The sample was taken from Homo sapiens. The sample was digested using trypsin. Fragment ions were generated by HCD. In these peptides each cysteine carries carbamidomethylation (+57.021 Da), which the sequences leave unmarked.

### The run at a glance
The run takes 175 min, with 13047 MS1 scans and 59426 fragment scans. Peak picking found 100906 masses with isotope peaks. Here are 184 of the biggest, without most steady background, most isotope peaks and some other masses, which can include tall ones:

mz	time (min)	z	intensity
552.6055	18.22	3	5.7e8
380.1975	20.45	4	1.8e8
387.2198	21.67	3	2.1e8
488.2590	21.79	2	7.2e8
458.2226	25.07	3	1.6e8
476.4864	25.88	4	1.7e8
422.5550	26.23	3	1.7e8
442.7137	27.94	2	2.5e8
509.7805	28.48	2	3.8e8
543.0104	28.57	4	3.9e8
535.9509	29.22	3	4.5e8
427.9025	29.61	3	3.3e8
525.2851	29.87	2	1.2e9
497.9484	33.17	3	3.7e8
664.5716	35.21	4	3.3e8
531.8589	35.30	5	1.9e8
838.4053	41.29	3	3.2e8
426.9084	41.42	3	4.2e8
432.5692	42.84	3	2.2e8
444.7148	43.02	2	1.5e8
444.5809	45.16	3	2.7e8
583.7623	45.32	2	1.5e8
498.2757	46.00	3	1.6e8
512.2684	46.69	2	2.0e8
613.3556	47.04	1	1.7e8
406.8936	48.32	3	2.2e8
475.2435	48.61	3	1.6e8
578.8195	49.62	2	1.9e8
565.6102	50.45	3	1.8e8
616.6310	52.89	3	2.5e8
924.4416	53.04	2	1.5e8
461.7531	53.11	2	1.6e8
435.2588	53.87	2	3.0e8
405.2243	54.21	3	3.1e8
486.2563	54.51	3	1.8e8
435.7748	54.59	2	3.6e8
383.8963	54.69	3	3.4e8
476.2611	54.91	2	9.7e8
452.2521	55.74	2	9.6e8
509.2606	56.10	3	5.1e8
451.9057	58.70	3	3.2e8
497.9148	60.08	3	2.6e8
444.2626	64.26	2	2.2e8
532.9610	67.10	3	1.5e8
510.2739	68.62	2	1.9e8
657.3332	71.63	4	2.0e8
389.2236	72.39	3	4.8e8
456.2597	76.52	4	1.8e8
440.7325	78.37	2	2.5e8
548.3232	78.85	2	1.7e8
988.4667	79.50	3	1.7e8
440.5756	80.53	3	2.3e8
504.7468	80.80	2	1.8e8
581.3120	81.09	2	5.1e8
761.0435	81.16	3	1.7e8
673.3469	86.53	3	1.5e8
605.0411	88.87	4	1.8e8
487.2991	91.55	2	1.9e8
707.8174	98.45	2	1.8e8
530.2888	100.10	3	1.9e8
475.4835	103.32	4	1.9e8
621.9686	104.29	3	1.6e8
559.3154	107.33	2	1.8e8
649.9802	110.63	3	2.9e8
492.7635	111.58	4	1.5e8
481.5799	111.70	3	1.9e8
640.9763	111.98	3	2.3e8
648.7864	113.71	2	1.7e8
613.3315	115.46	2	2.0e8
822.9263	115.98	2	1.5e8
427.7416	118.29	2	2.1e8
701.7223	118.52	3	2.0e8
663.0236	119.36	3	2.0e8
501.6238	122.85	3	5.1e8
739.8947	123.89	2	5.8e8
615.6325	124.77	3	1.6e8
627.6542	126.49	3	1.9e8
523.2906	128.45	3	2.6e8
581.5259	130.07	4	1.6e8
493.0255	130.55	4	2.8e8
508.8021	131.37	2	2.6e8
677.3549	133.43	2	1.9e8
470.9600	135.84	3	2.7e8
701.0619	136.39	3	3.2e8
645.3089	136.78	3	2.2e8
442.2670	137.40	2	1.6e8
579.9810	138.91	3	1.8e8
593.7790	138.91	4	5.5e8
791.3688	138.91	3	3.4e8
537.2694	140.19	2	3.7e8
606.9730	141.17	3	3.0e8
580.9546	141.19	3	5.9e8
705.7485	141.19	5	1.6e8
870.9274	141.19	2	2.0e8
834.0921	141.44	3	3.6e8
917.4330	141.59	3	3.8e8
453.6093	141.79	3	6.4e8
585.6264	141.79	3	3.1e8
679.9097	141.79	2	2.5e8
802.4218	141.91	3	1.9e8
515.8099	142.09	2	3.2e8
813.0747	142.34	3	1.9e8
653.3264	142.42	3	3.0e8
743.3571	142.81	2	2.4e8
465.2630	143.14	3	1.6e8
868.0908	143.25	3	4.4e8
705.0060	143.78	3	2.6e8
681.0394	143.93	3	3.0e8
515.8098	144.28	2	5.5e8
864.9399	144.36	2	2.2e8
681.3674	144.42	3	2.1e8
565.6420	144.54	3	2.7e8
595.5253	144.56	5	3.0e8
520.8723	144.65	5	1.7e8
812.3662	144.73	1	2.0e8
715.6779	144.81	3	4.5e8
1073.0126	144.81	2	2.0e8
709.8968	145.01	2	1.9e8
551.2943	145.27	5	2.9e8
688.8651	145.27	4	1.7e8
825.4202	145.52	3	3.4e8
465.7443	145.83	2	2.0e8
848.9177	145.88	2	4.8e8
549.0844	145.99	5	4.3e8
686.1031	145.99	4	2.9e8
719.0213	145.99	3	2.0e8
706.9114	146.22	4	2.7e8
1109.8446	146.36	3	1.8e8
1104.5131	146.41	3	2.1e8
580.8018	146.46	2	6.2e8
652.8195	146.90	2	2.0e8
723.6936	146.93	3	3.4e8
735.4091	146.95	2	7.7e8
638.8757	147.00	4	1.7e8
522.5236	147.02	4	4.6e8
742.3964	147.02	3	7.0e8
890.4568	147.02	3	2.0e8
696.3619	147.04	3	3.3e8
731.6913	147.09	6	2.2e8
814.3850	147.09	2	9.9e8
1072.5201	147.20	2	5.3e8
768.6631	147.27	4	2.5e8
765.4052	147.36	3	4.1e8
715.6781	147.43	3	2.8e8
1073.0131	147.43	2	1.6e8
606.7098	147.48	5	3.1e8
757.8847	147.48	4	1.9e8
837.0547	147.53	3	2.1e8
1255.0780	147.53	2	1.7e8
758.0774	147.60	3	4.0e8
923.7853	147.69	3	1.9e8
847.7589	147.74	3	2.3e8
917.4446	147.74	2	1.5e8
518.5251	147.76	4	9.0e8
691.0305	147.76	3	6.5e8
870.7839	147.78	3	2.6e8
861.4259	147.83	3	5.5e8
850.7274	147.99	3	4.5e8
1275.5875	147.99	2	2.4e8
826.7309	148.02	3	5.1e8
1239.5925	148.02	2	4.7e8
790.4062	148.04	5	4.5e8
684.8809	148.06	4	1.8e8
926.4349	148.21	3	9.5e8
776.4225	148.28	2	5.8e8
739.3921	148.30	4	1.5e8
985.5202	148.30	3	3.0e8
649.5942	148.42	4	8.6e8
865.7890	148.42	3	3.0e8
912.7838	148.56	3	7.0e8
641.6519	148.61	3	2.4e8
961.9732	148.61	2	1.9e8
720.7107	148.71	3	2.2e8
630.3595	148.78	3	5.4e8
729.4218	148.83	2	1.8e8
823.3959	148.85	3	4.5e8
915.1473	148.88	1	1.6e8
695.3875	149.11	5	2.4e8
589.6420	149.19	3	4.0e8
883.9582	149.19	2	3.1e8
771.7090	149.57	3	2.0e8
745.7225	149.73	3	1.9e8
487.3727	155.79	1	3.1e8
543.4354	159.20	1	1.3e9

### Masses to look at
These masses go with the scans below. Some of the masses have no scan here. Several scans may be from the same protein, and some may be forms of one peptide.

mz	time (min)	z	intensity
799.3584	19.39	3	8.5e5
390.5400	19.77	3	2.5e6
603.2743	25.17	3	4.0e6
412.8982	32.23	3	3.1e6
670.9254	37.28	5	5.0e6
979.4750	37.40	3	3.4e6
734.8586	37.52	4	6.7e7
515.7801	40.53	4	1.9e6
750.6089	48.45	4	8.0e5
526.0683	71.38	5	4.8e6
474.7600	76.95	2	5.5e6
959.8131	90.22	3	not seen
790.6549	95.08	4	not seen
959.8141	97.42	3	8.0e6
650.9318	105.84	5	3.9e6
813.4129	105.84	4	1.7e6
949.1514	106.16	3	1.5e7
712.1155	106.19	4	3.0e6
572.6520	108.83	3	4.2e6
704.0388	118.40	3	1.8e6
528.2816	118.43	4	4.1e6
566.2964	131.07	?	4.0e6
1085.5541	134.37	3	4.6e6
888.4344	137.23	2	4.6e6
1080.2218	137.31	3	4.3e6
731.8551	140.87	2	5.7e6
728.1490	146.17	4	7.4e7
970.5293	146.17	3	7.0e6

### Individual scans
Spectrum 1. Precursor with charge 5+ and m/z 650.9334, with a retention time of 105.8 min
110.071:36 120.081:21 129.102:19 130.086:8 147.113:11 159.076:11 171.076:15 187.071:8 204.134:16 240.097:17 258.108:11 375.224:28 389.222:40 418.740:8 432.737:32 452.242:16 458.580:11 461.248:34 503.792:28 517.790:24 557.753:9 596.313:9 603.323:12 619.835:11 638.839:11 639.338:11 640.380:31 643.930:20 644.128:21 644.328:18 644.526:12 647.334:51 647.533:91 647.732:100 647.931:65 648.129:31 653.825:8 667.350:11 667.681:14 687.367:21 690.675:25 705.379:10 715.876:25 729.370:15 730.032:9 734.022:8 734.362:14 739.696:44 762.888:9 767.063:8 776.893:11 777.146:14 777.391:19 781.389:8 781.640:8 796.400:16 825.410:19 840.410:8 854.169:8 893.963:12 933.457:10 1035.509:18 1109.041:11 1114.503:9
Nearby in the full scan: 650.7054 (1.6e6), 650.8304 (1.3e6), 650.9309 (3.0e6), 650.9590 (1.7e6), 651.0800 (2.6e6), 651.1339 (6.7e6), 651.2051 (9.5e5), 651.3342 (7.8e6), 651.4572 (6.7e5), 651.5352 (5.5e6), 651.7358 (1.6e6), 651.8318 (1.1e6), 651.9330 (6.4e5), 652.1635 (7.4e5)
Best candidate: RLLQEHSGIFGFSVSHTTRNPRPGEENGK (prob. 0.90)
Ions assigned: 110.071 -> immonium H | 120.081 -> immonium F | 129.102 -> y1-H2O | 130.086 -> y1-NH3 | 147.113 -> y1 | 159.076 -> internal GE-CO | 187.071 -> internal GE | 204.134 -> y2 | 240.097 -> internal QE-H2O | 258.108 -> internal QE | 389.222 -> b6++ | 432.737 -> b7++ | 452.242 -> b8-H2O++ | 461.248 -> b8++ | 517.790 -> b9++ | 619.835 -> b11++ | 640.380 -> b5 | 647.334 -> prec-H2O^5 | 647.533 -> prec-NH3^5 | 647.732 -> prec-NH3^5 isotope | 647.931 -> prec-NH3^5 2nd isotope | 648.129 -> prec-NH3^5 3rd isotope | 690.675 -> y19+++ | 739.696 -> y20+++ | 777.391 -> y21+++ | 796.400 -> y22+++ | 825.410 -> y23+++ | 840.410 -> y15++ | 933.457 -> y17++ | 1035.509 -> y19++ | 1109.041 -> y20++

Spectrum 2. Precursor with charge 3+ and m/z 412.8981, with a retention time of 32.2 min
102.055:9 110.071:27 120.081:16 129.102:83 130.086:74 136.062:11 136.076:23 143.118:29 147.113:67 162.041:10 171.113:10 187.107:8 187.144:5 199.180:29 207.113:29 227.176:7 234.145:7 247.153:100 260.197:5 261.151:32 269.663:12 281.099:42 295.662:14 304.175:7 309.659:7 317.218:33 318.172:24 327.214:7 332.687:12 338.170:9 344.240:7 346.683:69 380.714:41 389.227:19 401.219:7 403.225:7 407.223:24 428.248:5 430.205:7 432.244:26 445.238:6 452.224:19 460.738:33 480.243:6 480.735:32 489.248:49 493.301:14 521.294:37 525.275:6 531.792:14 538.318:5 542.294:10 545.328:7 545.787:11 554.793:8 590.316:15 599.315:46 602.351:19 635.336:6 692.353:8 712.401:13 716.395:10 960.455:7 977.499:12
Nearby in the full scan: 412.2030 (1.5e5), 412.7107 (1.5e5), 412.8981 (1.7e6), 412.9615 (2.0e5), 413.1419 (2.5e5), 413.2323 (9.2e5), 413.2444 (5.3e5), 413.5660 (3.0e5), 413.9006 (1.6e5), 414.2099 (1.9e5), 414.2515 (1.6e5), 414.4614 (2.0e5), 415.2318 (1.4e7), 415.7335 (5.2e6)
Best candidate: GIRGHNGLDGLK (prob. 0.99)
Ions assigned: 110.071 -> immonium H | 129.102 -> y1-H2O | 130.086 -> y1-NH3 | 143.118 -> a2 | 147.113 -> y1 | 171.113 -> b2 | 260.197 -> y2 | 261.151 -> b5++ | 309.659 -> b6-NH3++ | 317.218 -> y3 | 318.172 -> b6++ | 327.214 -> b3 | 338.170 -> b7-NH3++ | 346.683 -> b7++ | 403.225 -> b8++ | 407.223 -> prec-NH3+++ | 432.244 -> y4 | 452.224 -> b9-NH3++ | 460.738 -> b9++ | 480.243 -> b10-H2O++ | 480.735 -> b10-NH3++ | 489.248 -> b10++ | 493.301 -> a5 | 521.294 -> b5 | 525.275 -> y10-NH3++ | 545.328 -> y5 | 545.787 -> b11++ | 602.351 -> y6 | 635.336 -> b6 | 692.353 -> b7 | 716.395 -> y7 | 960.455 -> b10-NH3 | 977.499 -> b10

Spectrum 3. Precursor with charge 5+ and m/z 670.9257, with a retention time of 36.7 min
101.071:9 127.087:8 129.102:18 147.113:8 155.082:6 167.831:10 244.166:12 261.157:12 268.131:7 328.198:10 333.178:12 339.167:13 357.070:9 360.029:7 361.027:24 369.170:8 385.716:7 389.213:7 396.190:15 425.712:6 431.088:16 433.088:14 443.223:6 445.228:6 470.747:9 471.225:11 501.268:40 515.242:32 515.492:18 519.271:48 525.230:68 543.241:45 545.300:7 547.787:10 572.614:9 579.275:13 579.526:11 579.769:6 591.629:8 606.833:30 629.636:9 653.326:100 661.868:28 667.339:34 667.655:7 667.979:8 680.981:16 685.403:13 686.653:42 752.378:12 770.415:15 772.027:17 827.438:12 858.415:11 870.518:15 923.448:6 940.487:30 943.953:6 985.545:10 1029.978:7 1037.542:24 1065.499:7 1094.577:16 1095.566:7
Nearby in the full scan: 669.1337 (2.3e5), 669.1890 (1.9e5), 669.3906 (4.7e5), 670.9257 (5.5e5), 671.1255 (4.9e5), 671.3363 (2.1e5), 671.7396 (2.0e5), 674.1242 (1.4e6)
Best candidate: NGDKGHAGLAGARGAP(+15.99)GPDGNNGAQGPP(+15.99)GPQGVQGGK (prob. 0.70)
Ions assigned: 101.071 -> immonium Q | 129.102 -> y1-H2O | 147.113 -> y1 | 261.157 -> y3 | 268.131 -> internal P(+15.99)GP | 339.167 -> internal AP(+15.99)GP | 369.170 -> b8++ | 385.716 -> y8++ | 389.213 -> y4 | 396.190 -> internal QGPP(+15.99) | 425.712 -> b9++ | 445.228 -> b15+++ | 470.747 -> y10++ | 519.271 -> y11++ | 545.300 -> y6 | 547.787 -> y12++ | 572.614 -> b19+++ | 591.629 -> b20+++ | 629.636 -> b21+++ | 667.339 -> b15++ | 667.655 -> b22+++ | 686.653 -> b23+++ | 752.378 -> b17++ | 770.415 -> y8 | 772.027 -> b26+++ | 827.438 -> y9 | 858.415 -> b19++ | 923.448 -> y10-NH3 | 940.487 -> y10 | 943.953 -> b21++ | 1037.542 -> y11 | 1094.577 -> y12

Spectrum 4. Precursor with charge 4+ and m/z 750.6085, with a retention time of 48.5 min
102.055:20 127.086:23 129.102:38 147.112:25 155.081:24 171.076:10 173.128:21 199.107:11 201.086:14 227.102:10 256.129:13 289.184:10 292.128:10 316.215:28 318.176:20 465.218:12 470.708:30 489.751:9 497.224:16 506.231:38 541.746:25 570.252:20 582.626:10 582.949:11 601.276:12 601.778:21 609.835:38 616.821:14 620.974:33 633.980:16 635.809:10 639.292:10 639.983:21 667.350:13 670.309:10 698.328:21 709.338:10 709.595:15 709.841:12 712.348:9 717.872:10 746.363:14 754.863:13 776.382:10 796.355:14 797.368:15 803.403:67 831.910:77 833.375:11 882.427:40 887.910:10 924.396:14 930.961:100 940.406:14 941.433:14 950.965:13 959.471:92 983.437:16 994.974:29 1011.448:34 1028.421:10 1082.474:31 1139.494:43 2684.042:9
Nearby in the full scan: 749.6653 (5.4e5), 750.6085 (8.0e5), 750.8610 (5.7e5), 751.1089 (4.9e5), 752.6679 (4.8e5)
Best candidate: GERGPP(+15.99)GESGAAGPTGPIGSRGPSGPP(+15.99)GPDGNK (prob. 0.35)
Ions assigned: 102.055 -> immonium E | 127.086 -> internal GP-CO | 129.102 -> y1-H2O | 147.112 -> y1 | 155.081 -> internal GP | 171.076 -> internal P(+15.99)G | 199.107 -> internal PT | 256.129 -> internal GPT | 318.176 -> y3 | 470.708 -> b10++ | 497.224 -> b11-H2O++ | 506.231 -> b11++ | 541.746 -> b12++ | 570.252 -> b13++ | 620.974 -> y20+++ | 639.983 -> y21+++ | 698.328 -> y15++ | 746.363 -> prec-NH3++++ | 754.863 -> y16++ | 796.355 -> b8 | 797.368 -> y8 | 803.403 -> y17++ | 831.910 -> y18++ | 882.427 -> y19++ | 924.396 -> y10-NH3 | 930.961 -> y20++ | 940.406 -> b10 | 941.433 -> y10 | 950.965 -> y21-NH3++ | 959.471 -> y21++ | 994.974 -> y22++ | 1011.448 -> b11 | 1082.474 -> b12 | 1139.494 -> b13

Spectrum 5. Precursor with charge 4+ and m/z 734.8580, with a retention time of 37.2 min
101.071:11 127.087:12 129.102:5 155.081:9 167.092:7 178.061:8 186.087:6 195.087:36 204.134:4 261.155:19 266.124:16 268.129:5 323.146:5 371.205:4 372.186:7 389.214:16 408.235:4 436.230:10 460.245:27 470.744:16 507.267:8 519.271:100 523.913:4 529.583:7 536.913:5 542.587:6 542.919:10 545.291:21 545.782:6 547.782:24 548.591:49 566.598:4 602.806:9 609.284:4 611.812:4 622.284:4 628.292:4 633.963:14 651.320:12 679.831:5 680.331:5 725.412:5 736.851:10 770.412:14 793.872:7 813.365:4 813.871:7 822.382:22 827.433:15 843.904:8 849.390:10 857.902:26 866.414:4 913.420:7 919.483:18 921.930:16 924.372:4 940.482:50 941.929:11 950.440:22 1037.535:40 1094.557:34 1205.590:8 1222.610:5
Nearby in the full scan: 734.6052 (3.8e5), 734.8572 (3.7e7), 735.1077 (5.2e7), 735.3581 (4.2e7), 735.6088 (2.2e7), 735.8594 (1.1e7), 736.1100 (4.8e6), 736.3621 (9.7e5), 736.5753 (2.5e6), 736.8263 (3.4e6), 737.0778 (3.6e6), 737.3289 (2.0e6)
Best candidate: GHAGLAGARGAP(+15.99)GPDGNNGAQGPP(+15.99)GPQGVQGGK (prob. 0.65)
Ions assigned: 101.071 -> immonium Q | 127.087 -> internal GP-CO | 129.102 -> y1-H2O | 155.081 -> internal GP | 167.092 -> a2 | 186.087 -> internal QG | 195.087 -> b2 | 204.134 -> y2 | 261.155 -> y3 | 266.124 -> b3 | 268.129 -> internal P(+15.99)GP | 323.146 -> b4 | 371.205 -> y4-H2O | 372.186 -> y4-NH3 | 389.214 -> y4 | 408.235 -> a5 | 436.230 -> b5 | 460.245 -> b11++ | 470.744 -> y10++ | 507.267 -> b6 | 519.271 -> y11++ | 529.583 -> b18+++ | 547.782 -> y12++ | 548.591 -> b19+++ | 611.812 -> y13++ | 633.963 -> b22+++ | 651.320 -> b15++ | 679.831 -> b16++ | 680.331 -> b16++ isotope | 736.851 -> b17++ | 770.412 -> y8 | 793.872 -> b18++ | 813.871 -> b19-NH3++ | 822.382 -> b19++ | 827.433 -> y9 | 849.390 -> b20-NH3++ | 857.902 -> b20++ | 913.420 -> b21-NH3++ | 919.483 -> b11 | 921.930 -> b21++ | 940.482 -> y10 | 941.929 -> b22-NH3++ | 950.440 -> b22++ | 1037.535 -> y11 | 1094.557 -> y12 | 1205.590 -> y13-NH3 | 1222.610 -> y13

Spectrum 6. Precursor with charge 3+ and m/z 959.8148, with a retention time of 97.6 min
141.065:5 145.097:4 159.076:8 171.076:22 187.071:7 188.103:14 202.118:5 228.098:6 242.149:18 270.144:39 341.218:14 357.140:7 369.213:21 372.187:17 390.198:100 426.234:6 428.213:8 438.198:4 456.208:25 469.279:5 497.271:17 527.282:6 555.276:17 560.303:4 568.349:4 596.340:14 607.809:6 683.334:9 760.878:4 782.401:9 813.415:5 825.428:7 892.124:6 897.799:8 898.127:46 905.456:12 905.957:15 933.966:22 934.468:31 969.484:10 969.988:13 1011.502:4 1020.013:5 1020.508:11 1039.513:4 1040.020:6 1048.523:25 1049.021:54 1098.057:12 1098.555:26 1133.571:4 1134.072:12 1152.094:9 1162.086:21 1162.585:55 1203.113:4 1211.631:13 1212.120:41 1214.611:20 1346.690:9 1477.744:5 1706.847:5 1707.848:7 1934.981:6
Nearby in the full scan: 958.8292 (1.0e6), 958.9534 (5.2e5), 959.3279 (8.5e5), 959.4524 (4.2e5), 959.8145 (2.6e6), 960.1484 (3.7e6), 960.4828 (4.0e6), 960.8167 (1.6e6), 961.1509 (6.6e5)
Best candidate: GEP(+15.99)GVVGAVGTAGPSGP(+15.99)SGLP(+15.99)GERGAAGIP(+15.99)GGK (prob. 0.35)
Ions assigned: 159.076 -> a2 | 187.071 -> b2 | 228.098 -> internal P(+15.99)GG | 242.149 -> internal AGI | 270.144 -> internal P(+15.99)GV | 357.140 -> b4 | 369.213 -> internal P(+15.99)GVV | 426.234 -> internal P(+15.99)GVVG | 428.213 -> a5 | 438.198 -> b5-H2O | 456.208 -> b5 | 497.271 -> internal P(+15.99)GVVGA | 527.282 -> y6-NH3 | 555.276 -> b6 | 683.334 -> b8 | 782.401 -> b9 | 813.415 -> y18++ | 897.799 -> y31+++ | 905.456 -> y20++ | 905.957 -> y20++ isotope | 933.966 -> y21++ | 934.468 -> y21++ isotope | 969.484 -> y22++ | 969.988 -> y22++ isotope | 1011.502 -> b12 | 1020.013 -> y23++ | 1020.508 -> y23++ isotope | 1039.513 -> y24-H2O++ | 1040.020 -> y24-H2O++ isotope | 1048.523 -> y24++ | 1049.021 -> y24++ isotope | 1098.057 -> y25++ | 1098.555 -> y25++ isotope | 1133.571 -> y26++ | 1162.086 -> y27++ | 1162.585 -> y27++ isotope | 1203.113 -> y28-NH3++

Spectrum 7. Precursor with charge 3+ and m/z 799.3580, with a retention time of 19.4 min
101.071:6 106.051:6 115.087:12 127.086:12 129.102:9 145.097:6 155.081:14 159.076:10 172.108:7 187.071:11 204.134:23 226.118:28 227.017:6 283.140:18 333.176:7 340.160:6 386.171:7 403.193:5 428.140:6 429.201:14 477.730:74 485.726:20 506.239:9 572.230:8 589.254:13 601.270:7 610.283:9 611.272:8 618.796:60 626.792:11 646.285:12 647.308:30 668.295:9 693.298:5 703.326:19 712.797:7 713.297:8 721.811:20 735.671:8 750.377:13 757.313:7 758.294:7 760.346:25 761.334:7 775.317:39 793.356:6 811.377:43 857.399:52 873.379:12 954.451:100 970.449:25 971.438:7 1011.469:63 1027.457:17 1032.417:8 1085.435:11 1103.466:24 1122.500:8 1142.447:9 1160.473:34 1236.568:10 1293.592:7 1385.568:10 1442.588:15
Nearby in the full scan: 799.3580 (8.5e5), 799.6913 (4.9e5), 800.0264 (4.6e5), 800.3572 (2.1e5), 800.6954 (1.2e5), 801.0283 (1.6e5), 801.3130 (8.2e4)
Best candidate: no peptide assigned

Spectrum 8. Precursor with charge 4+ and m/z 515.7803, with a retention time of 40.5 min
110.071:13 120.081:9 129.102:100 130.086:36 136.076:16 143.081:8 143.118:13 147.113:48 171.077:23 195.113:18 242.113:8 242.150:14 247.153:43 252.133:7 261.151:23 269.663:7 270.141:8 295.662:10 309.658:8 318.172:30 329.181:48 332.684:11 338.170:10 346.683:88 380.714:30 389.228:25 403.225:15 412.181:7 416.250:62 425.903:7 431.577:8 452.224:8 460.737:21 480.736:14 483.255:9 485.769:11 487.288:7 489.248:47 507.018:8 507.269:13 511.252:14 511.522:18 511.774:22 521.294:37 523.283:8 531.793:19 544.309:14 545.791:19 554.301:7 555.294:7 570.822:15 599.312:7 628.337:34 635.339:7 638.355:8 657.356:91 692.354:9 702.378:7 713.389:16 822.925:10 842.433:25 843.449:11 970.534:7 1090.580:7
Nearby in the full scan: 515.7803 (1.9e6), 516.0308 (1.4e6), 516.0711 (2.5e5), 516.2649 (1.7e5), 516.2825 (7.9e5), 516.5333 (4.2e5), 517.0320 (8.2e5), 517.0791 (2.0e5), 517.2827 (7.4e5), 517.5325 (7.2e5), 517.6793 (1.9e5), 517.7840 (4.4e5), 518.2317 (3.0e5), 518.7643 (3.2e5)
Compared with scan 2, this peptide measures about 823.42 Da heavier. The peaks in common include scan 2's b6++, b7, b7++, b8++, b9++, b10++, b11++ and y1.
Best candidate: GIRGHNGLDGLKGQP(+15.99)GAP(+15.99)GVK (prob. 0.75)
Ions assigned: 110.071 -> immonium H | 129.102 -> y1-H2O | 130.086 -> y1-NH3 | 143.081 -> internal P(+15.99)G-CO | 143.118 -> a2 | 147.113 -> y1 | 171.077 -> internal P(+15.99)G | 242.113 -> internal QP(+15.99) | 261.151 -> b5++ | 309.658 -> b6-NH3++ | 318.172 -> b6++ | 329.181 -> y7++ | 338.170 -> b7-NH3++ | 346.683 -> b7++ | 403.225 -> b8++ | 412.181 -> internal P(+15.99)GAP(+15.99)G | 416.250 -> y4 | 425.903 -> b13+++ | 452.224 -> b9-NH3++ | 460.737 -> b9++ | 480.736 -> b10-NH3++ | 485.769 -> y10++ | 487.288 -> y5 | 489.248 -> b10++ | 511.252 -> internal P(+15.99)GAP(+15.99)GV | 511.522 -> prec-NH3++++ | 511.774 -> prec-NH3++++ isotope | 521.294 -> b5 | 544.309 -> y6 | 545.791 -> b11++ | 570.822 -> y12++ | 628.337 -> y13++ | 635.339 -> b6 | 638.355 -> b13++ | 657.356 -> y7 | 692.354 -> b7 | 702.378 -> b14++ | 713.389 -> y15++ | 822.925 -> b17++ | 842.433 -> y9 | 970.534 -> y10 | 1090.580 -> b11

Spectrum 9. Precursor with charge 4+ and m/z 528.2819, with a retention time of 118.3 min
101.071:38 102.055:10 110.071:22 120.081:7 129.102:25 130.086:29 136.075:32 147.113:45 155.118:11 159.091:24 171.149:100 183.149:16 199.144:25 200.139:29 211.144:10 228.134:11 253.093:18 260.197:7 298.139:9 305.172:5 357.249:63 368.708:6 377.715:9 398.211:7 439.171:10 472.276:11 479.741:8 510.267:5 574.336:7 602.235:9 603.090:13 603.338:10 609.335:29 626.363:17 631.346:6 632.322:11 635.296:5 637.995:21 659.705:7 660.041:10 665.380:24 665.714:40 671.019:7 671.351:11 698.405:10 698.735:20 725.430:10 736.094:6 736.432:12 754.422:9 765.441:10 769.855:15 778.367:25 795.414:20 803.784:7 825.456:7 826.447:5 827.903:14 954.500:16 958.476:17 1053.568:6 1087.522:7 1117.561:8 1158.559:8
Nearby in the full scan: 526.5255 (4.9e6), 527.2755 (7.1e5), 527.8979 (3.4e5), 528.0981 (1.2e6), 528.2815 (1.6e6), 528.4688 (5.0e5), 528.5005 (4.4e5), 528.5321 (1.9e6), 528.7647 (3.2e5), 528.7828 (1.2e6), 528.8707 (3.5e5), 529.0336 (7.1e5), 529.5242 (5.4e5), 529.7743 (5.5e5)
Best candidate: VVQERLVQAEYWHDPIK (prob. 0.99)
Ions assigned: 101.071 -> immonium Q | 102.055 -> immonium E | 110.071 -> immonium H | 129.102 -> y1-H2O | 130.086 -> y1-NH3 | 136.075 -> immonium Y | 147.113 -> y1 | 159.091 -> immonium W | 171.149 -> a2 | 183.149 -> internal PI-CO | 199.144 -> b2 | 200.139 -> internal VQ-CO | 211.144 -> internal PI | 228.134 -> internal VQ | 253.093 -> internal HD | 260.197 -> y2 | 305.172 -> y5++ | 357.249 -> y3 | 398.211 -> y6++ | 439.171 -> internal WHD | 472.276 -> y4 | 479.741 -> y7++ | 602.235 -> internal YWHD | 609.335 -> y5 | 635.296 -> y10-NH3++ | 637.995 -> y15+++ | 671.019 -> y16+++ | 671.351 -> y16+++ isotope | 725.430 -> b6 | 795.414 -> y6 | 958.476 -> y7 | 1087.522 -> y8 | 1158.559 -> y9

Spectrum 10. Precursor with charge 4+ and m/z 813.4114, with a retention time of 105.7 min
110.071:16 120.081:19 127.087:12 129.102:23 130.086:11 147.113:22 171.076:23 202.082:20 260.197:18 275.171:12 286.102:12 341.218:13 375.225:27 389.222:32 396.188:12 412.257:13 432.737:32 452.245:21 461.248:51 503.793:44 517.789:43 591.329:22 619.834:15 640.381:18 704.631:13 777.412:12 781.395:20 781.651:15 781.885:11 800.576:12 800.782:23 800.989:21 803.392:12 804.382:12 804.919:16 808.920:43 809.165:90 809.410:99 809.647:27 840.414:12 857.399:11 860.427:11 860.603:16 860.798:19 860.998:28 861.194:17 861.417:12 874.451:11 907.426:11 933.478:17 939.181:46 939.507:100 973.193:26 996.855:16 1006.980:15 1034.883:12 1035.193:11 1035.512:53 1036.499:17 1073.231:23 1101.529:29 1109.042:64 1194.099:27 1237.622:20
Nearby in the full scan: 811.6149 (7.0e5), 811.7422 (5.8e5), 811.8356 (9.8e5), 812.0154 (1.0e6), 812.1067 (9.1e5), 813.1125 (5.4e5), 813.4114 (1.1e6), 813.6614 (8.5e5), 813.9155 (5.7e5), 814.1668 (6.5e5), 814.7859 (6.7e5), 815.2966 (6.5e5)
The same neutral mass as scan 1, at another charge and at about the same time. Shared peaks include that scan's b8++, b9++, b11++, y1, y15++, y17++, y19++ and y20++.
Best candidate: RLLQEHSGIFGFSVSHTTRNPRPGEENGK (prob. 0.90)
Ions assigned: 110.071 -> immonium H | 120.081 -> immonium F | 127.087 -> b2-NH3++ | 129.102 -> y1-H2O | 130.086 -> y1-NH3 | 147.113 -> y1 | 389.222 -> b6++ | 432.737 -> b7++ | 452.245 -> b8-H2O++ | 461.248 -> b8++ | 517.789 -> b9++ | 591.329 -> b10++ | 619.834 -> b11++ | 640.381 -> b5 | 777.412 -> b14-H2O++ | 808.920 -> prec-H2O++++ | 809.165 -> prec-NH3++++ | 809.410 -> prec-NH3++++ isotope | 840.414 -> y15++ | 933.478 -> y17++ | 1006.980 -> y18++ | 1035.512 -> y19++ | 1109.042 -> y20++ | 1194.099 -> y22++ | 1237.622 -> y23++

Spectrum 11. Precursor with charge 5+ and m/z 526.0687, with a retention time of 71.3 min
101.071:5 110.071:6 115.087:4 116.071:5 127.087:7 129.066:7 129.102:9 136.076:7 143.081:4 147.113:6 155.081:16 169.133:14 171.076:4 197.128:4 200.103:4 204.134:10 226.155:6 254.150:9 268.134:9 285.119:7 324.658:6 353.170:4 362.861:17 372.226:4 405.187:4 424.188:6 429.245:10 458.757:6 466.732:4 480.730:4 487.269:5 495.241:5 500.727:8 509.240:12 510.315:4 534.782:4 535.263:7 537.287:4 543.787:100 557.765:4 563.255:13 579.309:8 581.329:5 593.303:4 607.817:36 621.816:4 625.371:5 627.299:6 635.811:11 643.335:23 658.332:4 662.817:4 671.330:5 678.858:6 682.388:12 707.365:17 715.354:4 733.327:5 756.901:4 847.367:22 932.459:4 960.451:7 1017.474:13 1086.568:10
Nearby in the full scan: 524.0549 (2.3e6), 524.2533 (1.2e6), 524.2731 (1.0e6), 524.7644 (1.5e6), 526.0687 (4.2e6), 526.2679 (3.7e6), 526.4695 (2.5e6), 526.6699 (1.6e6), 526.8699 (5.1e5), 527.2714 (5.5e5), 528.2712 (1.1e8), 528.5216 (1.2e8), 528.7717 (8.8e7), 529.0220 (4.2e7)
Best candidate: GERGYP(+15.99)GNIGPVGAAGAP(+15.99)GPHGPVGPAGK (prob. 0.70)
Ions assigned: 101.071 -> internal GA-CO | 110.071 -> immonium H | 115.087 -> internal AA-CO | 127.087 -> internal GP-CO | 129.066 -> internal GA | 129.102 -> y1-H2O | 136.076 -> immonium Y | 143.081 -> internal AA | 147.113 -> y1 | 155.081 -> internal GP | 169.133 -> internal PV-CO | 171.076 -> internal P(+15.99)G | 197.128 -> internal PV | 200.103 -> internal GAA | 204.134 -> y2 | 254.150 -> internal GPV | 285.119 -> internal P(+15.99)GN | 362.861 -> y12+++ | 372.226 -> y4 | 405.187 -> internal P(+15.99)GPH | 424.188 -> b8++ | 429.245 -> y5 | 458.757 -> y10++ | 480.730 -> b9++ | 487.269 -> y11++ | 500.727 -> b10-NH3++ | 509.240 -> b10++ | 535.263 -> a5 | 537.287 -> y19+++ | 543.787 -> y12++ | 557.765 -> b11++ | 563.255 -> b5 | 579.309 -> y13++ | 607.817 -> y14++ | 625.371 -> y7 | 627.299 -> b13-NH3++ | 635.811 -> b13++ | 643.335 -> y15++ | 662.817 -> b14-NH3++ | 671.330 -> b14++ | 678.858 -> y16++ | 682.388 -> y8 | 707.365 -> y17++ | 733.327 -> b7 | 756.901 -> y18++ | 847.367 -> b8 | 932.459 -> a9 | 960.451 -> b9 | 1017.474 -> b10 | 1086.568 -> y12

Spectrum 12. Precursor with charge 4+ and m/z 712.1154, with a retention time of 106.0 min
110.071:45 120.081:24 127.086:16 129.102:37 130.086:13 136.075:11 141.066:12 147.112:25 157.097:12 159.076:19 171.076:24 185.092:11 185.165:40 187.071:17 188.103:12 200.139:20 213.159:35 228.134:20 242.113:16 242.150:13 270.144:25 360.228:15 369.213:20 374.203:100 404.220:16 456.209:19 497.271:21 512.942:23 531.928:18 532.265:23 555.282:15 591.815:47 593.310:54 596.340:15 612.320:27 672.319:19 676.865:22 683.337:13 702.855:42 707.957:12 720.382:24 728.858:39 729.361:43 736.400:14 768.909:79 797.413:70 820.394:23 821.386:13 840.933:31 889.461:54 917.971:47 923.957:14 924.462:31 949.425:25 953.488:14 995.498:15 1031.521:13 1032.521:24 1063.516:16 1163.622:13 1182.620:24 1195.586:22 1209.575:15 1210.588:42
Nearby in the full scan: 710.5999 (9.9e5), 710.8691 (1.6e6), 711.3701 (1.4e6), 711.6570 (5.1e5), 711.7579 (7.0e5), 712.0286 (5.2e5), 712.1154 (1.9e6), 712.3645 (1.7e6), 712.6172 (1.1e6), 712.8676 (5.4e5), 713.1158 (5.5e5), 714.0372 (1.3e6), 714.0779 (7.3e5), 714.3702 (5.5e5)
Best candidate: GEP(+15.99)GVVGAVGTAGPSGPSGLPGERGAAGIP(+15.99)GGK (prob. 0.70)
Ions assigned: 129.102 -> y1-H2O | 130.086 -> y1-NH3 | 147.112 -> y1 | 157.097 -> internal GV | 159.076 -> a2 | 171.076 -> internal P(+15.99)G | 185.092 -> internal PS | 187.071 -> b2 | 228.134 -> internal VGA | 242.113 -> internal GPS | 242.150 -> internal AGI | 270.144 -> internal P(+15.99)GV | 369.213 -> internal P(+15.99)GVV | 374.203 -> y4 | 456.209 -> b5 | 497.271 -> internal P(+15.99)GVVGA | 512.942 -> y17+++ | 555.282 -> b6 | 591.815 -> y13++ | 593.310 -> y20+++ | 612.320 -> y21+++ | 676.865 -> y15++ | 683.337 -> b8 | 720.382 -> y16++ | 768.909 -> y17++ | 797.413 -> y18++ | 840.933 -> y19++ | 889.461 -> y20++ | 917.971 -> y21++ | 953.488 -> y22++ | 995.498 -> y23-NH3++ | 1032.521 -> y24++ | 1182.620 -> y13

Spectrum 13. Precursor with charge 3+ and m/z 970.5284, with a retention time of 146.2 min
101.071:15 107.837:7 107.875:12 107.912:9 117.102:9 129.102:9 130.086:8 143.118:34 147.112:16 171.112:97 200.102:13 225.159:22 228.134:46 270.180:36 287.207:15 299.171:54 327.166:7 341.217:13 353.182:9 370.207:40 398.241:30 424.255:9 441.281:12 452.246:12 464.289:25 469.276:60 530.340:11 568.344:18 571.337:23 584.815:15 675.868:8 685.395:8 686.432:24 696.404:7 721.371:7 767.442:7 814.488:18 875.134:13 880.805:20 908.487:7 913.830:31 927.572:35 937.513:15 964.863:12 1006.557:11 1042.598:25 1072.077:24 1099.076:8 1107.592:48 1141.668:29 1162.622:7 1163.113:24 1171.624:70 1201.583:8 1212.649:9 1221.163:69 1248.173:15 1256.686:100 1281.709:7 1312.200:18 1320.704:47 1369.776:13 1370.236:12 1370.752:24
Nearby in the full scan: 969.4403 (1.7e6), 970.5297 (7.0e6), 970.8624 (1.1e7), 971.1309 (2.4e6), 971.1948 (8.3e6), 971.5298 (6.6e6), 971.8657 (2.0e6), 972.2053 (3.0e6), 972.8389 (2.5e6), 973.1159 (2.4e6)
Best candidate: VAVQAVQAMNRICVLDVDLQGVRNIK (prob. 0.99)
Ions assigned: 101.071 -> immonium Q | 129.102 -> y1-H2O | 130.086 -> y1-NH3 | 143.118 -> a2 | 147.112 -> y1 | 171.112 -> b2 | 200.102 -> internal QA | 228.134 -> internal VQ | 270.180 -> b3 | 299.171 -> internal AVQ | 370.207 -> internal AVQA | 398.241 -> b4 | 441.281 -> a5 | 452.246 -> b5-NH3 | 464.289 -> y8++ | 469.276 -> b5 | 530.340 -> y4 | 568.344 -> b6 | 571.337 -> y10++ | 584.815 -> b11++ | 685.395 -> y12++ | 686.432 -> y6 | 696.404 -> b7 | 721.371 -> b13++ | 767.442 -> b8 | 814.488 -> y7 | 880.805 -> y23+++ | 913.830 -> y24+++ | 927.572 -> y8 | 937.513 -> y25+++ | 964.863 -> prec-NH3+++ | 1006.557 -> y17++ | 1042.598 -> y9 | 1072.077 -> y18++ | 1099.076 -> y19-NH3++ | 1107.592 -> y19++ | 1141.668 -> y10 | 1162.622 -> y20-H2O++ | 1163.113 -> y20-NH3++ | 1171.624 -> y20++ | 1212.649 -> y21-NH3++ | 1221.163 -> y21++ | 1248.173 -> y22-NH3++ | 1256.686 -> y11 | 1281.709 -> b12 | 1312.200 -> y23-NH3++ | 1320.704 -> y23++ | 1369.776 -> y12 | 1370.236 -> y24++

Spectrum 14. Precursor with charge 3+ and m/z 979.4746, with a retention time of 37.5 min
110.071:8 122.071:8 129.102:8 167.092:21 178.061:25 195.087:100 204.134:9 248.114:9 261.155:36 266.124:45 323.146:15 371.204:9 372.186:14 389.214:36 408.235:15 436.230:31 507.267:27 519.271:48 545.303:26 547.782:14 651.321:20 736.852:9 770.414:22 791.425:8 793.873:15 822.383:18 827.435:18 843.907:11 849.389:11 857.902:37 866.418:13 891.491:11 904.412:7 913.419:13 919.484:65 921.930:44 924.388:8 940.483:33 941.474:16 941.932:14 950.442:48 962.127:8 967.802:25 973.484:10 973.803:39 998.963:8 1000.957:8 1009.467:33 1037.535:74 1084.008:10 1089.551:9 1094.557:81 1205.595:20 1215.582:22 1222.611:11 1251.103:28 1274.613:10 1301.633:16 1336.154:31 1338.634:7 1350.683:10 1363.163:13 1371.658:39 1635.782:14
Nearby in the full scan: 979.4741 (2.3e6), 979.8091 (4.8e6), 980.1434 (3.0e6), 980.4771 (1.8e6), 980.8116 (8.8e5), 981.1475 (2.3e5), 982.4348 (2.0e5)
Best candidate: GHAGLAGARGAP(+15.99)GPDGNNGAQGPP(+15.99)GPQGVQGGK (prob. 0.70)
Ions assigned: 110.071 -> immonium H | 129.102 -> y1-H2O | 167.092 -> a2 | 195.087 -> b2 | 204.134 -> y2 | 248.114 -> b3-H2O | 261.155 -> y3 | 266.124 -> b3 | 323.146 -> b4 | 371.204 -> y4-H2O | 372.186 -> y4-NH3 | 389.214 -> y4 | 408.235 -> a5 | 436.230 -> b5 | 507.267 -> b6 | 519.271 -> y11++ | 545.303 -> y6 | 547.782 -> y12++ | 651.321 -> b15++ | 736.852 -> b17++ | 770.414 -> y8 | 791.425 -> b9 | 793.873 -> b18++ | 822.383 -> b19++ | 827.435 -> y9 | 849.389 -> b20-NH3++ | 857.902 -> b20++ | 891.491 -> a11 | 913.419 -> b21-NH3++ | 919.484 -> b11 | 921.930 -> b21++ | 940.483 -> y10 | 941.932 -> b22-NH3++ | 950.442 -> b22++ | 973.803 -> prec-NH3+++ | 998.963 -> b23++ | 1000.957 -> y22-NH3++ | 1009.467 -> y22++ | 1037.535 -> y11 | 1084.008 -> b25++ | 1089.551 -> b13 | 1094.557 -> y12 | 1205.595 -> y13-NH3 | 1215.582 -> y27++ | 1222.611 -> y13 | 1251.103 -> y28++ | 1274.613 -> b29++ | 1301.633 -> b15 | 1336.154 -> y30++ | 1338.634 -> b30++ | 1350.683 -> y15 | 1363.163 -> y31-NH3++ | 1371.658 -> y31++ | 1635.782 -> y18

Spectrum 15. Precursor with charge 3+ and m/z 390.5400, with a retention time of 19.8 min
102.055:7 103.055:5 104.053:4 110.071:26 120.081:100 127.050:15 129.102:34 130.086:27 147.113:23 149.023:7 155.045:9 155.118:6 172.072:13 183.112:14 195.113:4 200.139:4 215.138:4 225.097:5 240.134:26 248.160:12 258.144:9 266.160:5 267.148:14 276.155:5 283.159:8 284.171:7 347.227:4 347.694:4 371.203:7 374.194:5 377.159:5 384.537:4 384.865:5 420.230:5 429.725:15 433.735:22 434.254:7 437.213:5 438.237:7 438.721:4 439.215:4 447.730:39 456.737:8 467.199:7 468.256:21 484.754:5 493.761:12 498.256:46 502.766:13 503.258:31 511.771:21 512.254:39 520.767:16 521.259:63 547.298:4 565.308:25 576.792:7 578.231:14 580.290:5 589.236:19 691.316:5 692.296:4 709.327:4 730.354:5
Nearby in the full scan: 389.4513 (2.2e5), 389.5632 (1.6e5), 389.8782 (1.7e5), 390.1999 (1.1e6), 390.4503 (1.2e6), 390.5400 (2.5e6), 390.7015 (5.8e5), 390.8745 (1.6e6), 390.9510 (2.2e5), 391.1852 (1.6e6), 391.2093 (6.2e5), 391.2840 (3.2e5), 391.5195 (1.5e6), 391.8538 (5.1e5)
Best candidate: FFSRRAEEK (prob. 0.98)
Ions assigned: 102.055 -> immonium E | 120.081 -> immonium F | 129.102 -> y1-H2O | 130.086 -> y1-NH3 | 147.113 -> y1 | 258.144 -> y2-H2O | 267.148 -> a2 | 276.155 -> y2 | 347.694 -> b5++ | 384.537 -> prec-H2O+++ | 384.865 -> prec-NH3+++ | 429.725 -> y7-NH3++ | 438.237 -> y7++ | 439.215 -> b7-NH3++ | 447.730 -> b7++ | 502.766 -> y8-H2O++ | 511.771 -> y8++ | 512.254 -> b8++

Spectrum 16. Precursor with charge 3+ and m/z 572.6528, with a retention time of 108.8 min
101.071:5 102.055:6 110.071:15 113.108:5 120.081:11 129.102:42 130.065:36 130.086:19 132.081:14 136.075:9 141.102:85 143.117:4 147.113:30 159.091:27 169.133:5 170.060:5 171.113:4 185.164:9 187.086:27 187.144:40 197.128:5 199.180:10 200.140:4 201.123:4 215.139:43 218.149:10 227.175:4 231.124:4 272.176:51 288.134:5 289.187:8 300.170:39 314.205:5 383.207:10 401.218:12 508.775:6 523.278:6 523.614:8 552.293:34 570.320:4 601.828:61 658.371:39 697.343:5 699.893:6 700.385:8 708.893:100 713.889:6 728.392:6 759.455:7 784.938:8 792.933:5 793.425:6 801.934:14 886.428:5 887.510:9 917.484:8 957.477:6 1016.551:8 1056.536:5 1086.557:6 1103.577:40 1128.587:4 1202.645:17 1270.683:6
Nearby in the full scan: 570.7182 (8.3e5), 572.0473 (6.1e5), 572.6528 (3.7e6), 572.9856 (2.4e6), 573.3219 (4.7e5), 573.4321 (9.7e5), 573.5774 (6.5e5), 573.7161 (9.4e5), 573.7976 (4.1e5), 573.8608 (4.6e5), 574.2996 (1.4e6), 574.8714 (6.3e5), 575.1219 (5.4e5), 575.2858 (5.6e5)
Best candidate: LWTLVSEQTRVNAAK (prob. 0.99)
Ions assigned: 101.071 -> immonium Q | 102.055 -> immonium E | 129.102 -> y1-H2O | 130.086 -> y1-NH3 | 147.113 -> y1 | 159.091 -> immonium W | 187.144 -> internal TL-CO | 197.128 -> internal TL-H2O | 200.140 -> y2-H2O | 201.123 -> y2-NH3 | 215.139 -> internal TL | 218.149 -> y2 | 272.176 -> a2 | 288.134 -> internal WT | 289.187 -> y3 | 300.170 -> b2 | 314.205 -> internal TLV | 383.207 -> b3-H2O | 401.218 -> b3 | 508.775 -> y9++ | 552.293 -> y10++ | 601.828 -> y11++ | 658.371 -> y12++ | 699.893 -> y13-H2O++ | 700.385 -> y13-NH3++ | 708.893 -> y13++ | 759.455 -> y7 | 792.933 -> y14-H2O++ | 793.425 -> y14-NH3++ | 801.934 -> y14++ | 887.510 -> y8 | 1016.551 -> y9 | 1086.557 -> y10-NH3 | 1103.577 -> y10 | 1202.645 -> y11

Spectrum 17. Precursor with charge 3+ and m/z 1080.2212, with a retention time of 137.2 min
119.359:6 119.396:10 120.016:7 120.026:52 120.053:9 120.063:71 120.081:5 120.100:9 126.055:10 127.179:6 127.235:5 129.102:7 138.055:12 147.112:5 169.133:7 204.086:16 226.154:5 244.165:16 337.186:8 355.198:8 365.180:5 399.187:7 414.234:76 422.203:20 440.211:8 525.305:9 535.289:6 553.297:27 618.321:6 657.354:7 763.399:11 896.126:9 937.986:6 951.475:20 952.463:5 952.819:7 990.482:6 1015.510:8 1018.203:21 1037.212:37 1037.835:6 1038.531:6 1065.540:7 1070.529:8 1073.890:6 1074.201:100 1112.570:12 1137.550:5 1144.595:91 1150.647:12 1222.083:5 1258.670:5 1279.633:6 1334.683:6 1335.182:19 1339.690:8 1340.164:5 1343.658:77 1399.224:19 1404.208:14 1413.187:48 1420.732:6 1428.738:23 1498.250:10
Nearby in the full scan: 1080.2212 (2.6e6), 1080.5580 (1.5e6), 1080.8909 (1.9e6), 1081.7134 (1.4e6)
Best candidate: EGPVGLP(+15.99)GIDGRPGPIGPAGARGEP(+15.99)GNIGFP(+15.99)GPK (prob. 0.20); EGPVGLP(+15.99)GIDGRP(+15.99)GPIGPAGARGEPGNIGFP(+15.99)GPK (prob. 0.20)
Same sequence; the site is what is uncertain.
Ions assigned for the first candidate: 120.081 -> immonium F | 129.102 -> y1-H2O | 147.112 -> y1 | 226.154 -> y2-H2O | 244.165 -> y2 | 365.180 -> b4-H2O | 399.187 -> internal P(+15.99)GID | 414.234 -> y4 | 422.203 -> b5-H2O | 440.211 -> b5 | 525.305 -> a6 | 535.289 -> b6-H2O | 553.297 -> b6 | 618.321 -> y6 | 951.475 -> b10 | 990.482 -> b11-H2O | 1015.510 -> y10 | 1018.203 -> y32+++ | 1037.212 -> y33+++ | 1112.570 -> b24++ | 1144.595 -> y24++ | 1334.683 -> y28-H2O++ | 1335.182 -> y28-NH3++ | 1339.690 -> b29++ | 1404.208 -> b30-H2O++ | 1428.738 -> y14 | 1498.250 -> b32++

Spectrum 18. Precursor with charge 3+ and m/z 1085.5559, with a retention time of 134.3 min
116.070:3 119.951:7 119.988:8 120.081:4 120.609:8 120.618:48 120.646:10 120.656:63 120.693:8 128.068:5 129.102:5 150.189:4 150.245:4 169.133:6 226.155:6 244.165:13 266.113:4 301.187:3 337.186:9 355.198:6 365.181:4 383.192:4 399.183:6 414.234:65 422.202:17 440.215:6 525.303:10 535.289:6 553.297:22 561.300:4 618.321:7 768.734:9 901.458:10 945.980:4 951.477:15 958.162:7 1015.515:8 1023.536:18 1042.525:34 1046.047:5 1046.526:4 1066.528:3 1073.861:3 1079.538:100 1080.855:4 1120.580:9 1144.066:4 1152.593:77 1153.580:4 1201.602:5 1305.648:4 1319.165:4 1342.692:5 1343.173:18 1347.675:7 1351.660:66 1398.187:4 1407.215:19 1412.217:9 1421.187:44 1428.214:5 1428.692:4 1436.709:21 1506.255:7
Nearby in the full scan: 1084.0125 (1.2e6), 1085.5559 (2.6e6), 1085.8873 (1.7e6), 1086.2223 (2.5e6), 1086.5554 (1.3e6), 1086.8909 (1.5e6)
Best candidate: EGPVGLP(+15.99)GIDGRP(+15.99)GPIGPAGARGEP(+15.99)GNIGFP(+15.99)GPK (prob. 0.35)
Ions assigned: 120.081 -> immonium F | 129.102 -> y1-H2O | 226.155 -> y2-H2O | 244.165 -> y2 | 266.113 -> b3-H2O | 301.187 -> y3 | 355.198 -> a4 | 365.181 -> b4-H2O | 383.192 -> b4 | 414.234 -> y4 | 422.202 -> b5-H2O | 440.215 -> b5 | 525.303 -> a6 | 535.289 -> b6-H2O | 553.297 -> b6 | 561.300 -> y5 | 618.321 -> y6 | 951.477 -> b10 | 1015.515 -> y10 | 1023.536 -> y32+++ | 1046.047 -> y22++ | 1079.538 -> prec-H2O+++ | 1120.580 -> b24++ | 1144.066 -> y24-NH3++ | 1152.593 -> y24++ | 1201.602 -> y12 | 1319.165 -> b28++ | 1342.692 -> y28-H2O++ | 1343.173 -> y28-NH3++ | 1347.675 -> b29++ | 1351.660 -> y28++ | 1412.217 -> b30-H2O++ | 1428.214 -> y30-NH3++ | 1506.255 -> b32++

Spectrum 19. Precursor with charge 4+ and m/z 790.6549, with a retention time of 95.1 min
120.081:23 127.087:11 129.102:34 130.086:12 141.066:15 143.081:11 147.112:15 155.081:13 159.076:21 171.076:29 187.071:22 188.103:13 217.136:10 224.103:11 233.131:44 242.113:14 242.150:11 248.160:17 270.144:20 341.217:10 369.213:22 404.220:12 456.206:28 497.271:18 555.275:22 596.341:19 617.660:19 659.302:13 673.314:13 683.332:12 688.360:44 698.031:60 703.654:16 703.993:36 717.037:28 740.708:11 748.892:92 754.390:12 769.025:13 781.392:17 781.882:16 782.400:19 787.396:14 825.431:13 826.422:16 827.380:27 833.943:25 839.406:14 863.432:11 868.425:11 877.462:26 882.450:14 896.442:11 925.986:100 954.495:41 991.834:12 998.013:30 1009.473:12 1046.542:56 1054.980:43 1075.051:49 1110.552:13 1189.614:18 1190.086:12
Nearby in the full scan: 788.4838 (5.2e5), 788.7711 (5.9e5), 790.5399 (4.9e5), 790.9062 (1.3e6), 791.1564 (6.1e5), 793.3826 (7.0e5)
Best candidate: GEP(+15.99)GVVGAVGTAGPSGPSGLPGERGAAGIP(+15.99)GGKGEK (prob. 0.35)
Ions assigned: 127.087 -> internal GP-CO | 129.102 -> y1-H2O | 130.086 -> y1-NH3 | 143.081 -> internal AA | 147.112 -> y1 | 155.081 -> internal GP | 159.076 -> a2 | 171.076 -> internal P(+15.99)G | 187.071 -> b2 | 224.103 -> internal GPS-H2O | 242.113 -> internal GPS | 242.150 -> internal AGI | 270.144 -> internal P(+15.99)GV | 369.213 -> internal P(+15.99)GVV | 456.206 -> b5 | 497.271 -> internal P(+15.99)GVVGA | 555.275 -> b6 | 617.660 -> y20+++ | 683.332 -> b8 | 688.360 -> y7 | 698.031 -> y23+++ | 717.037 -> y24+++ | 740.708 -> y25+++ | 748.892 -> y16++ | 782.400 -> b9 | 825.431 -> y18-NH3++ | 826.422 -> y28+++ | 833.943 -> y18++ | 877.462 -> y19++ | 925.986 -> y20++ | 954.495 -> y21++ | 998.013 -> y22++ | 1046.542 -> y23++ | 1075.051 -> y24++ | 1189.614 -> y27++

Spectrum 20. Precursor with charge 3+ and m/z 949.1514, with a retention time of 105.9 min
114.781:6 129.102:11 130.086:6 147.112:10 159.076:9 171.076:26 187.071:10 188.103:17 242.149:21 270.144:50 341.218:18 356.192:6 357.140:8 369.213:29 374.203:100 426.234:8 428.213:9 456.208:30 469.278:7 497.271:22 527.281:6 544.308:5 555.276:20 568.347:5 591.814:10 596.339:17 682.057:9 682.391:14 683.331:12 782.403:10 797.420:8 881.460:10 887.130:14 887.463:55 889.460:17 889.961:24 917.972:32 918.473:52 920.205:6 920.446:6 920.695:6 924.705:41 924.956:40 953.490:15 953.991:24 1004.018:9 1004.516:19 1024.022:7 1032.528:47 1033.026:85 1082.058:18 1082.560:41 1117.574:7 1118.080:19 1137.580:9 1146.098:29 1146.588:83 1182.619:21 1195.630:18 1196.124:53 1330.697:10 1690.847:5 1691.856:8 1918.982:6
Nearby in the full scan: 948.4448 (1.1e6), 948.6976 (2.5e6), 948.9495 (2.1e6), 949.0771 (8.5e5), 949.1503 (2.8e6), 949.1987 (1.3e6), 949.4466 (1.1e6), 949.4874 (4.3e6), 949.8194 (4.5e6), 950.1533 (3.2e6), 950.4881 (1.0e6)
Best candidate: GEP(+15.99)GVVGAVGTAGPSGPSGLPGERGAAGIP(+15.99)GGK (prob. 0.70)
Ions assigned: 129.102 -> y1-H2O | 130.086 -> y1-NH3 | 147.112 -> y1 | 159.076 -> a2 | 187.071 -> b2 | 242.149 -> internal AGI | 270.144 -> internal P(+15.99)GV | 356.192 -> y4-H2O | 357.140 -> b4 | 369.213 -> internal P(+15.99)GVV | 374.203 -> y4 | 426.234 -> internal P(+15.99)GVVG | 428.213 -> a5 | 456.208 -> b5 | 497.271 -> internal P(+15.99)GVVGA | 527.281 -> y6-NH3 | 544.308 -> y6 | 555.276 -> b6 | 591.814 -> y13++ | 683.331 -> b8 | 782.403 -> b9 | 797.420 -> y18++ | 887.130 -> y31+++ | 889.460 -> y20++ | 889.961 -> y20++ isotope | 917.972 -> y21++ | 918.473 -> y21++ isotope | 953.490 -> y22++ | 953.991 -> y22++ isotope | 1004.018 -> y23++ | 1004.516 -> y23++ isotope | 1032.528 -> y24++ | 1033.026 -> y24++ isotope | 1082.058 -> y25++ | 1082.560 -> y25++ isotope | 1117.574 -> y26++ | 1118.080 -> y26++ isotope | 1137.580 -> y27-NH3++ | 1146.098 -> y27++ | 1182.619 -> y13 | 1195.630 -> y28++

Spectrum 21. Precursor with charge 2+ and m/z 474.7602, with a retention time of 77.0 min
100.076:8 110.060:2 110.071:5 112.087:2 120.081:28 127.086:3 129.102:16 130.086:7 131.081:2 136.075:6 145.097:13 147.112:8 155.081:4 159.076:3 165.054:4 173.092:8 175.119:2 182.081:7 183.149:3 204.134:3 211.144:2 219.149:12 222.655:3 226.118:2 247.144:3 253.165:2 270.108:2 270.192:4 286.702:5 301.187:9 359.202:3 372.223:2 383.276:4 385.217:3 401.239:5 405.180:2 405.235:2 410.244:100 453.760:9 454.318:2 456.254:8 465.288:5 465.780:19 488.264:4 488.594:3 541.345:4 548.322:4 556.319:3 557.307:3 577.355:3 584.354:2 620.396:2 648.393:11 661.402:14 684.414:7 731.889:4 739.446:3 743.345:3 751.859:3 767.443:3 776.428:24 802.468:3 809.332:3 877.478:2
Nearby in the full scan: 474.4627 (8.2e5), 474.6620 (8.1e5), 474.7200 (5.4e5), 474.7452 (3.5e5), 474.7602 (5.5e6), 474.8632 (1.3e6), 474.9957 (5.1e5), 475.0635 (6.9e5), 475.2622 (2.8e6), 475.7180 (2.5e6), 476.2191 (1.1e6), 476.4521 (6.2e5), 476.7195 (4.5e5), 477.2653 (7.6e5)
Best candidate: ATDLRPIY (prob. 0.99)
Ions assigned: 112.087 -> immonium R-NH3 | 136.075 -> immonium Y | 145.097 -> a2 | 155.081 -> b2-H2O | 173.092 -> b2 | 182.081 -> y1 | 270.108 -> b3-H2O | 548.322 -> y4 | 557.307 -> b5 | 661.402 -> y5 | 739.446 -> a7 | 767.443 -> b7 | 776.428 -> y6 | 877.478 -> y7

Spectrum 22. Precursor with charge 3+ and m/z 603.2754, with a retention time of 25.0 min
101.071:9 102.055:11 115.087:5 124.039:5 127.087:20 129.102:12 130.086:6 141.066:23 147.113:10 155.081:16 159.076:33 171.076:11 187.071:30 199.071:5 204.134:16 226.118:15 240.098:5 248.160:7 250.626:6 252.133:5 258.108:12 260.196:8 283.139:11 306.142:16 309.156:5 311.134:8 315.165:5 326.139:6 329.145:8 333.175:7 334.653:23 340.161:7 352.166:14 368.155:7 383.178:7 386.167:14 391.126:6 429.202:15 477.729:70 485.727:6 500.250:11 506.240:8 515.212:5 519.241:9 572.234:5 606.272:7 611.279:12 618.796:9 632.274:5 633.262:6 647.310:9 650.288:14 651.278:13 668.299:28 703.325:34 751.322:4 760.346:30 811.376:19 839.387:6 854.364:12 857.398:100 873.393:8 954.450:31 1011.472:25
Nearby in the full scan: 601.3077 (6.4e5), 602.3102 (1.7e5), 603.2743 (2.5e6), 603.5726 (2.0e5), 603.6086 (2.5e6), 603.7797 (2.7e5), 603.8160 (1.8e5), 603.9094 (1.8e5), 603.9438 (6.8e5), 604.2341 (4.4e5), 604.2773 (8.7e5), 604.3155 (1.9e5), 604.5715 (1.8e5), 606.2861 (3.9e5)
Best candidate: GEP(+15.99)GSAGPQGPPGPSGEEGK (prob. 0.70)
Ions assigned: 101.071 -> immonium Q | 102.055 -> immonium E | 127.087 -> internal GP-CO | 129.102 -> y1-H2O | 130.086 -> y1-NH3 | 147.113 -> y1 | 155.081 -> internal GP | 159.076 -> a2 | 171.076 -> internal P(+15.99)G | 187.071 -> b2 | 204.134 -> y2 | 226.118 -> internal PQ | 240.098 -> internal P(+15.99)GS-H2O | 252.133 -> internal GPP | 258.108 -> internal P(+15.99)GS | 283.139 -> internal GPQ | 309.156 -> internal GPPG | 315.165 -> y3-H2O | 329.145 -> internal P(+15.99)GSA | 333.175 -> y3 | 340.161 -> internal GPQG | 352.166 -> y7++ | 386.167 -> internal P(+15.99)GSAG | 429.202 -> y9++ | 477.729 -> y10++ | 506.240 -> y11++ | 515.212 -> b6 | 519.241 -> y5 | 572.234 -> b7 | 606.272 -> y6 | 618.796 -> y13++ | 647.310 -> y14++ | 651.278 -> b8-H2O | 703.325 -> y7 | 760.346 -> y8 | 811.376 -> y18++ | 839.387 -> y9-H2O | 854.364 -> b10 | 857.398 -> y9 | 954.450 -> y10 | 1011.472 -> y11

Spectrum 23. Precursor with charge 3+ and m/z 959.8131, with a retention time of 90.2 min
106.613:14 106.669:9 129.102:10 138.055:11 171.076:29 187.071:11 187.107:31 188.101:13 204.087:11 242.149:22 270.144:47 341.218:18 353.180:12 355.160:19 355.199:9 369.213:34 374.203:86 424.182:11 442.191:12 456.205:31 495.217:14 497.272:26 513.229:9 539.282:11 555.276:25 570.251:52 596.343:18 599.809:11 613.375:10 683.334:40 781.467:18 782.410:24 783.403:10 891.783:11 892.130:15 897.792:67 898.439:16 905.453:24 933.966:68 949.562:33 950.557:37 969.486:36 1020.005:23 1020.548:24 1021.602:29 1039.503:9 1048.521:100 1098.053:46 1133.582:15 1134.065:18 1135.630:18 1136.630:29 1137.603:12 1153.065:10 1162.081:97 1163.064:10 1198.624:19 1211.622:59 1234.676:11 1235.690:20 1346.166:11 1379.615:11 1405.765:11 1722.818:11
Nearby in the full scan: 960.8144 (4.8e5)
Best candidate: GEP(+15.99)GVVGAVGTAGP(+15.99)SGPSGLP(+15.99)GERGAAGIP(+15.99)GGK (prob. 0.20); GEP(+15.99)GVVGAVGTAGPSGP(+15.99)SGLP(+15.99)GERGAAGIP(+15.99)GGK (prob. 0.20)
Same sequence; the site is what is uncertain.
Ions assigned for the first candidate: 129.102 -> y1-H2O | 171.076 -> internal P(+15.99)G | 187.071 -> b2 | 187.107 -> y2-NH3 | 242.149 -> internal AGI | 270.144 -> internal P(+15.99)GV | 355.160 -> internal P(+15.99)SGP | 355.199 -> internal PSGL | 369.213 -> internal P(+15.99)GVV | 374.203 -> y4 | 442.191 -> internal P(+15.99)SGPS | 456.205 -> b5 | 497.272 -> internal P(+15.99)GVVGA | 555.276 -> b6 | 599.809 -> y13++ | 683.334 -> b8 | 782.410 -> b9 | 897.792 -> y31+++ | 905.453 -> y20++ | 933.966 -> y21++ | 969.486 -> y22++ | 1020.005 -> y23++ | 1039.503 -> y24-H2O++ | 1048.521 -> y24++ | 1098.053 -> y25++ | 1133.582 -> y26++ | 1153.065 -> y27-H2O++ | 1162.081 -> y27++ | 1198.624 -> y13 | 1211.622 -> y28++ | 1346.166 -> y31++

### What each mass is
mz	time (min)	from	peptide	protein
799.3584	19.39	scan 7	unknown	-
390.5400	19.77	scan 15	FFSRRAEEK	RPL27A
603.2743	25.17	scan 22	GEP(+15.99)GSAGPQGPPGPSGEEGK (uncertain)	COL1A2, if the peptide is right
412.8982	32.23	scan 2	GIRGHNGLDGLK	COL1A2
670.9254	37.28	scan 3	NGDKGHAGLAGARGAP(+15.99)GPDGNNGAQGPP(+15.99)GPQGVQGGK (uncertain)	COL1A2, if the peptide is right
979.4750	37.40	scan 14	GHAGLAGARGAP(+15.99)GPDGNNGAQGPP(+15.99)GPQGVQGGK (uncertain)	COL1A2, if the peptide is right
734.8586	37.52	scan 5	GHAGLAGARGAP(+15.99)GPDGNNGAQGPP(+15.99)GPQGVQGGK (uncertain)	COL1A2, if the peptide is right
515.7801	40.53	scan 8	GIRGHNGLDGLKGQP(+15.99)GAP(+15.99)GVK (uncertain)	COL1A2, if the peptide is right
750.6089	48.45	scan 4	GERGPP(+15.99)GESGAAGPTGPIGSRGPSGPP(+15.99)GPDGNK (only a guess)	COL1A2, if the peptide is right
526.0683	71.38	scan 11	GERGYP(+15.99)GNIGPVGAAGAP(+15.99)GPHGPVGPAGK (uncertain)	COL1A2, if the peptide is right
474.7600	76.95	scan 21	ATDLRPIY	GUK1
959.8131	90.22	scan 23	GEP(+15.99)GVVGAVGTAGP(+15.99)SGPSGLP(+15.99)GERGAAGIP(+15.99)GGK (only a guess)	COL1A2, if the peptide is right
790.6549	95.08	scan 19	GEP(+15.99)GVVGAVGTAGPSGPSGLPGERGAAGIP(+15.99)GGKGEK (only a guess)	COL1A2, if the peptide is right
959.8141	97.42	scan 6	GEP(+15.99)GVVGAVGTAGPSGP(+15.99)SGLP(+15.99)GERGAAGIP(+15.99)GGK (only a guess)	COL1A2, if the peptide is right
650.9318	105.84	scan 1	RLLQEHSGIFGFSVSHTTRNPRPGEENGK	GUK1
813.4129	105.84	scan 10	RLLQEHSGIFGFSVSHTTRNPRPGEENGK	GUK1
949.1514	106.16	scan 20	GEP(+15.99)GVVGAVGTAGPSGPSGLPGERGAAGIP(+15.99)GGK (uncertain)	COL1A2, if the peptide is right
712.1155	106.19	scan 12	GEP(+15.99)GVVGAVGTAGPSGPSGLPGERGAAGIP(+15.99)GGK (uncertain)	COL1A2, if the peptide is right
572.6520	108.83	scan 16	LWTLVSEQTRVNAAK	RPL27A
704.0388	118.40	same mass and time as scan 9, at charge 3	VVQERLVQAEYWHDPIK	PPT1
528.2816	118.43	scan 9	VVQERLVQAEYWHDPIK	PPT1
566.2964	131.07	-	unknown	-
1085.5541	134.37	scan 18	EGPVGLP(+15.99)GIDGRP(+15.99)GPIGPAGARGEP(+15.99)GNIGFP(+15.99)GPK (only a guess)	COL1A2, if the peptide is right
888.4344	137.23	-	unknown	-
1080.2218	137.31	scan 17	EGPVGLP(+15.99)GIDGRPGPIGPAGARGEP(+15.99)GNIGFP(+15.99)GPK (only a guess)	COL1A2, if the peptide is right
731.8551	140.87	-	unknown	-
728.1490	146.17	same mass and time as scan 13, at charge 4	VAVQAVQAMNRICVLDVDLQGVRNIK	GUK1
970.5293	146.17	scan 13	VAVQAVQAMNRICVLDVDLQGVRNIK	GUK1

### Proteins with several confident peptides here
- Scans 1, 10, 13 and 21: 3 peptides of Guanylate kinase (GUK1, Q16774). These scans cover residues 23-51 and 86-119 of its 197 residues.
- Scans 15 and 16: 2 peptides of Large ribosomal subunit protein uL15 (RPL27A, P46776). These scans cover residues 78-92 and 128-136 of its 148 residues.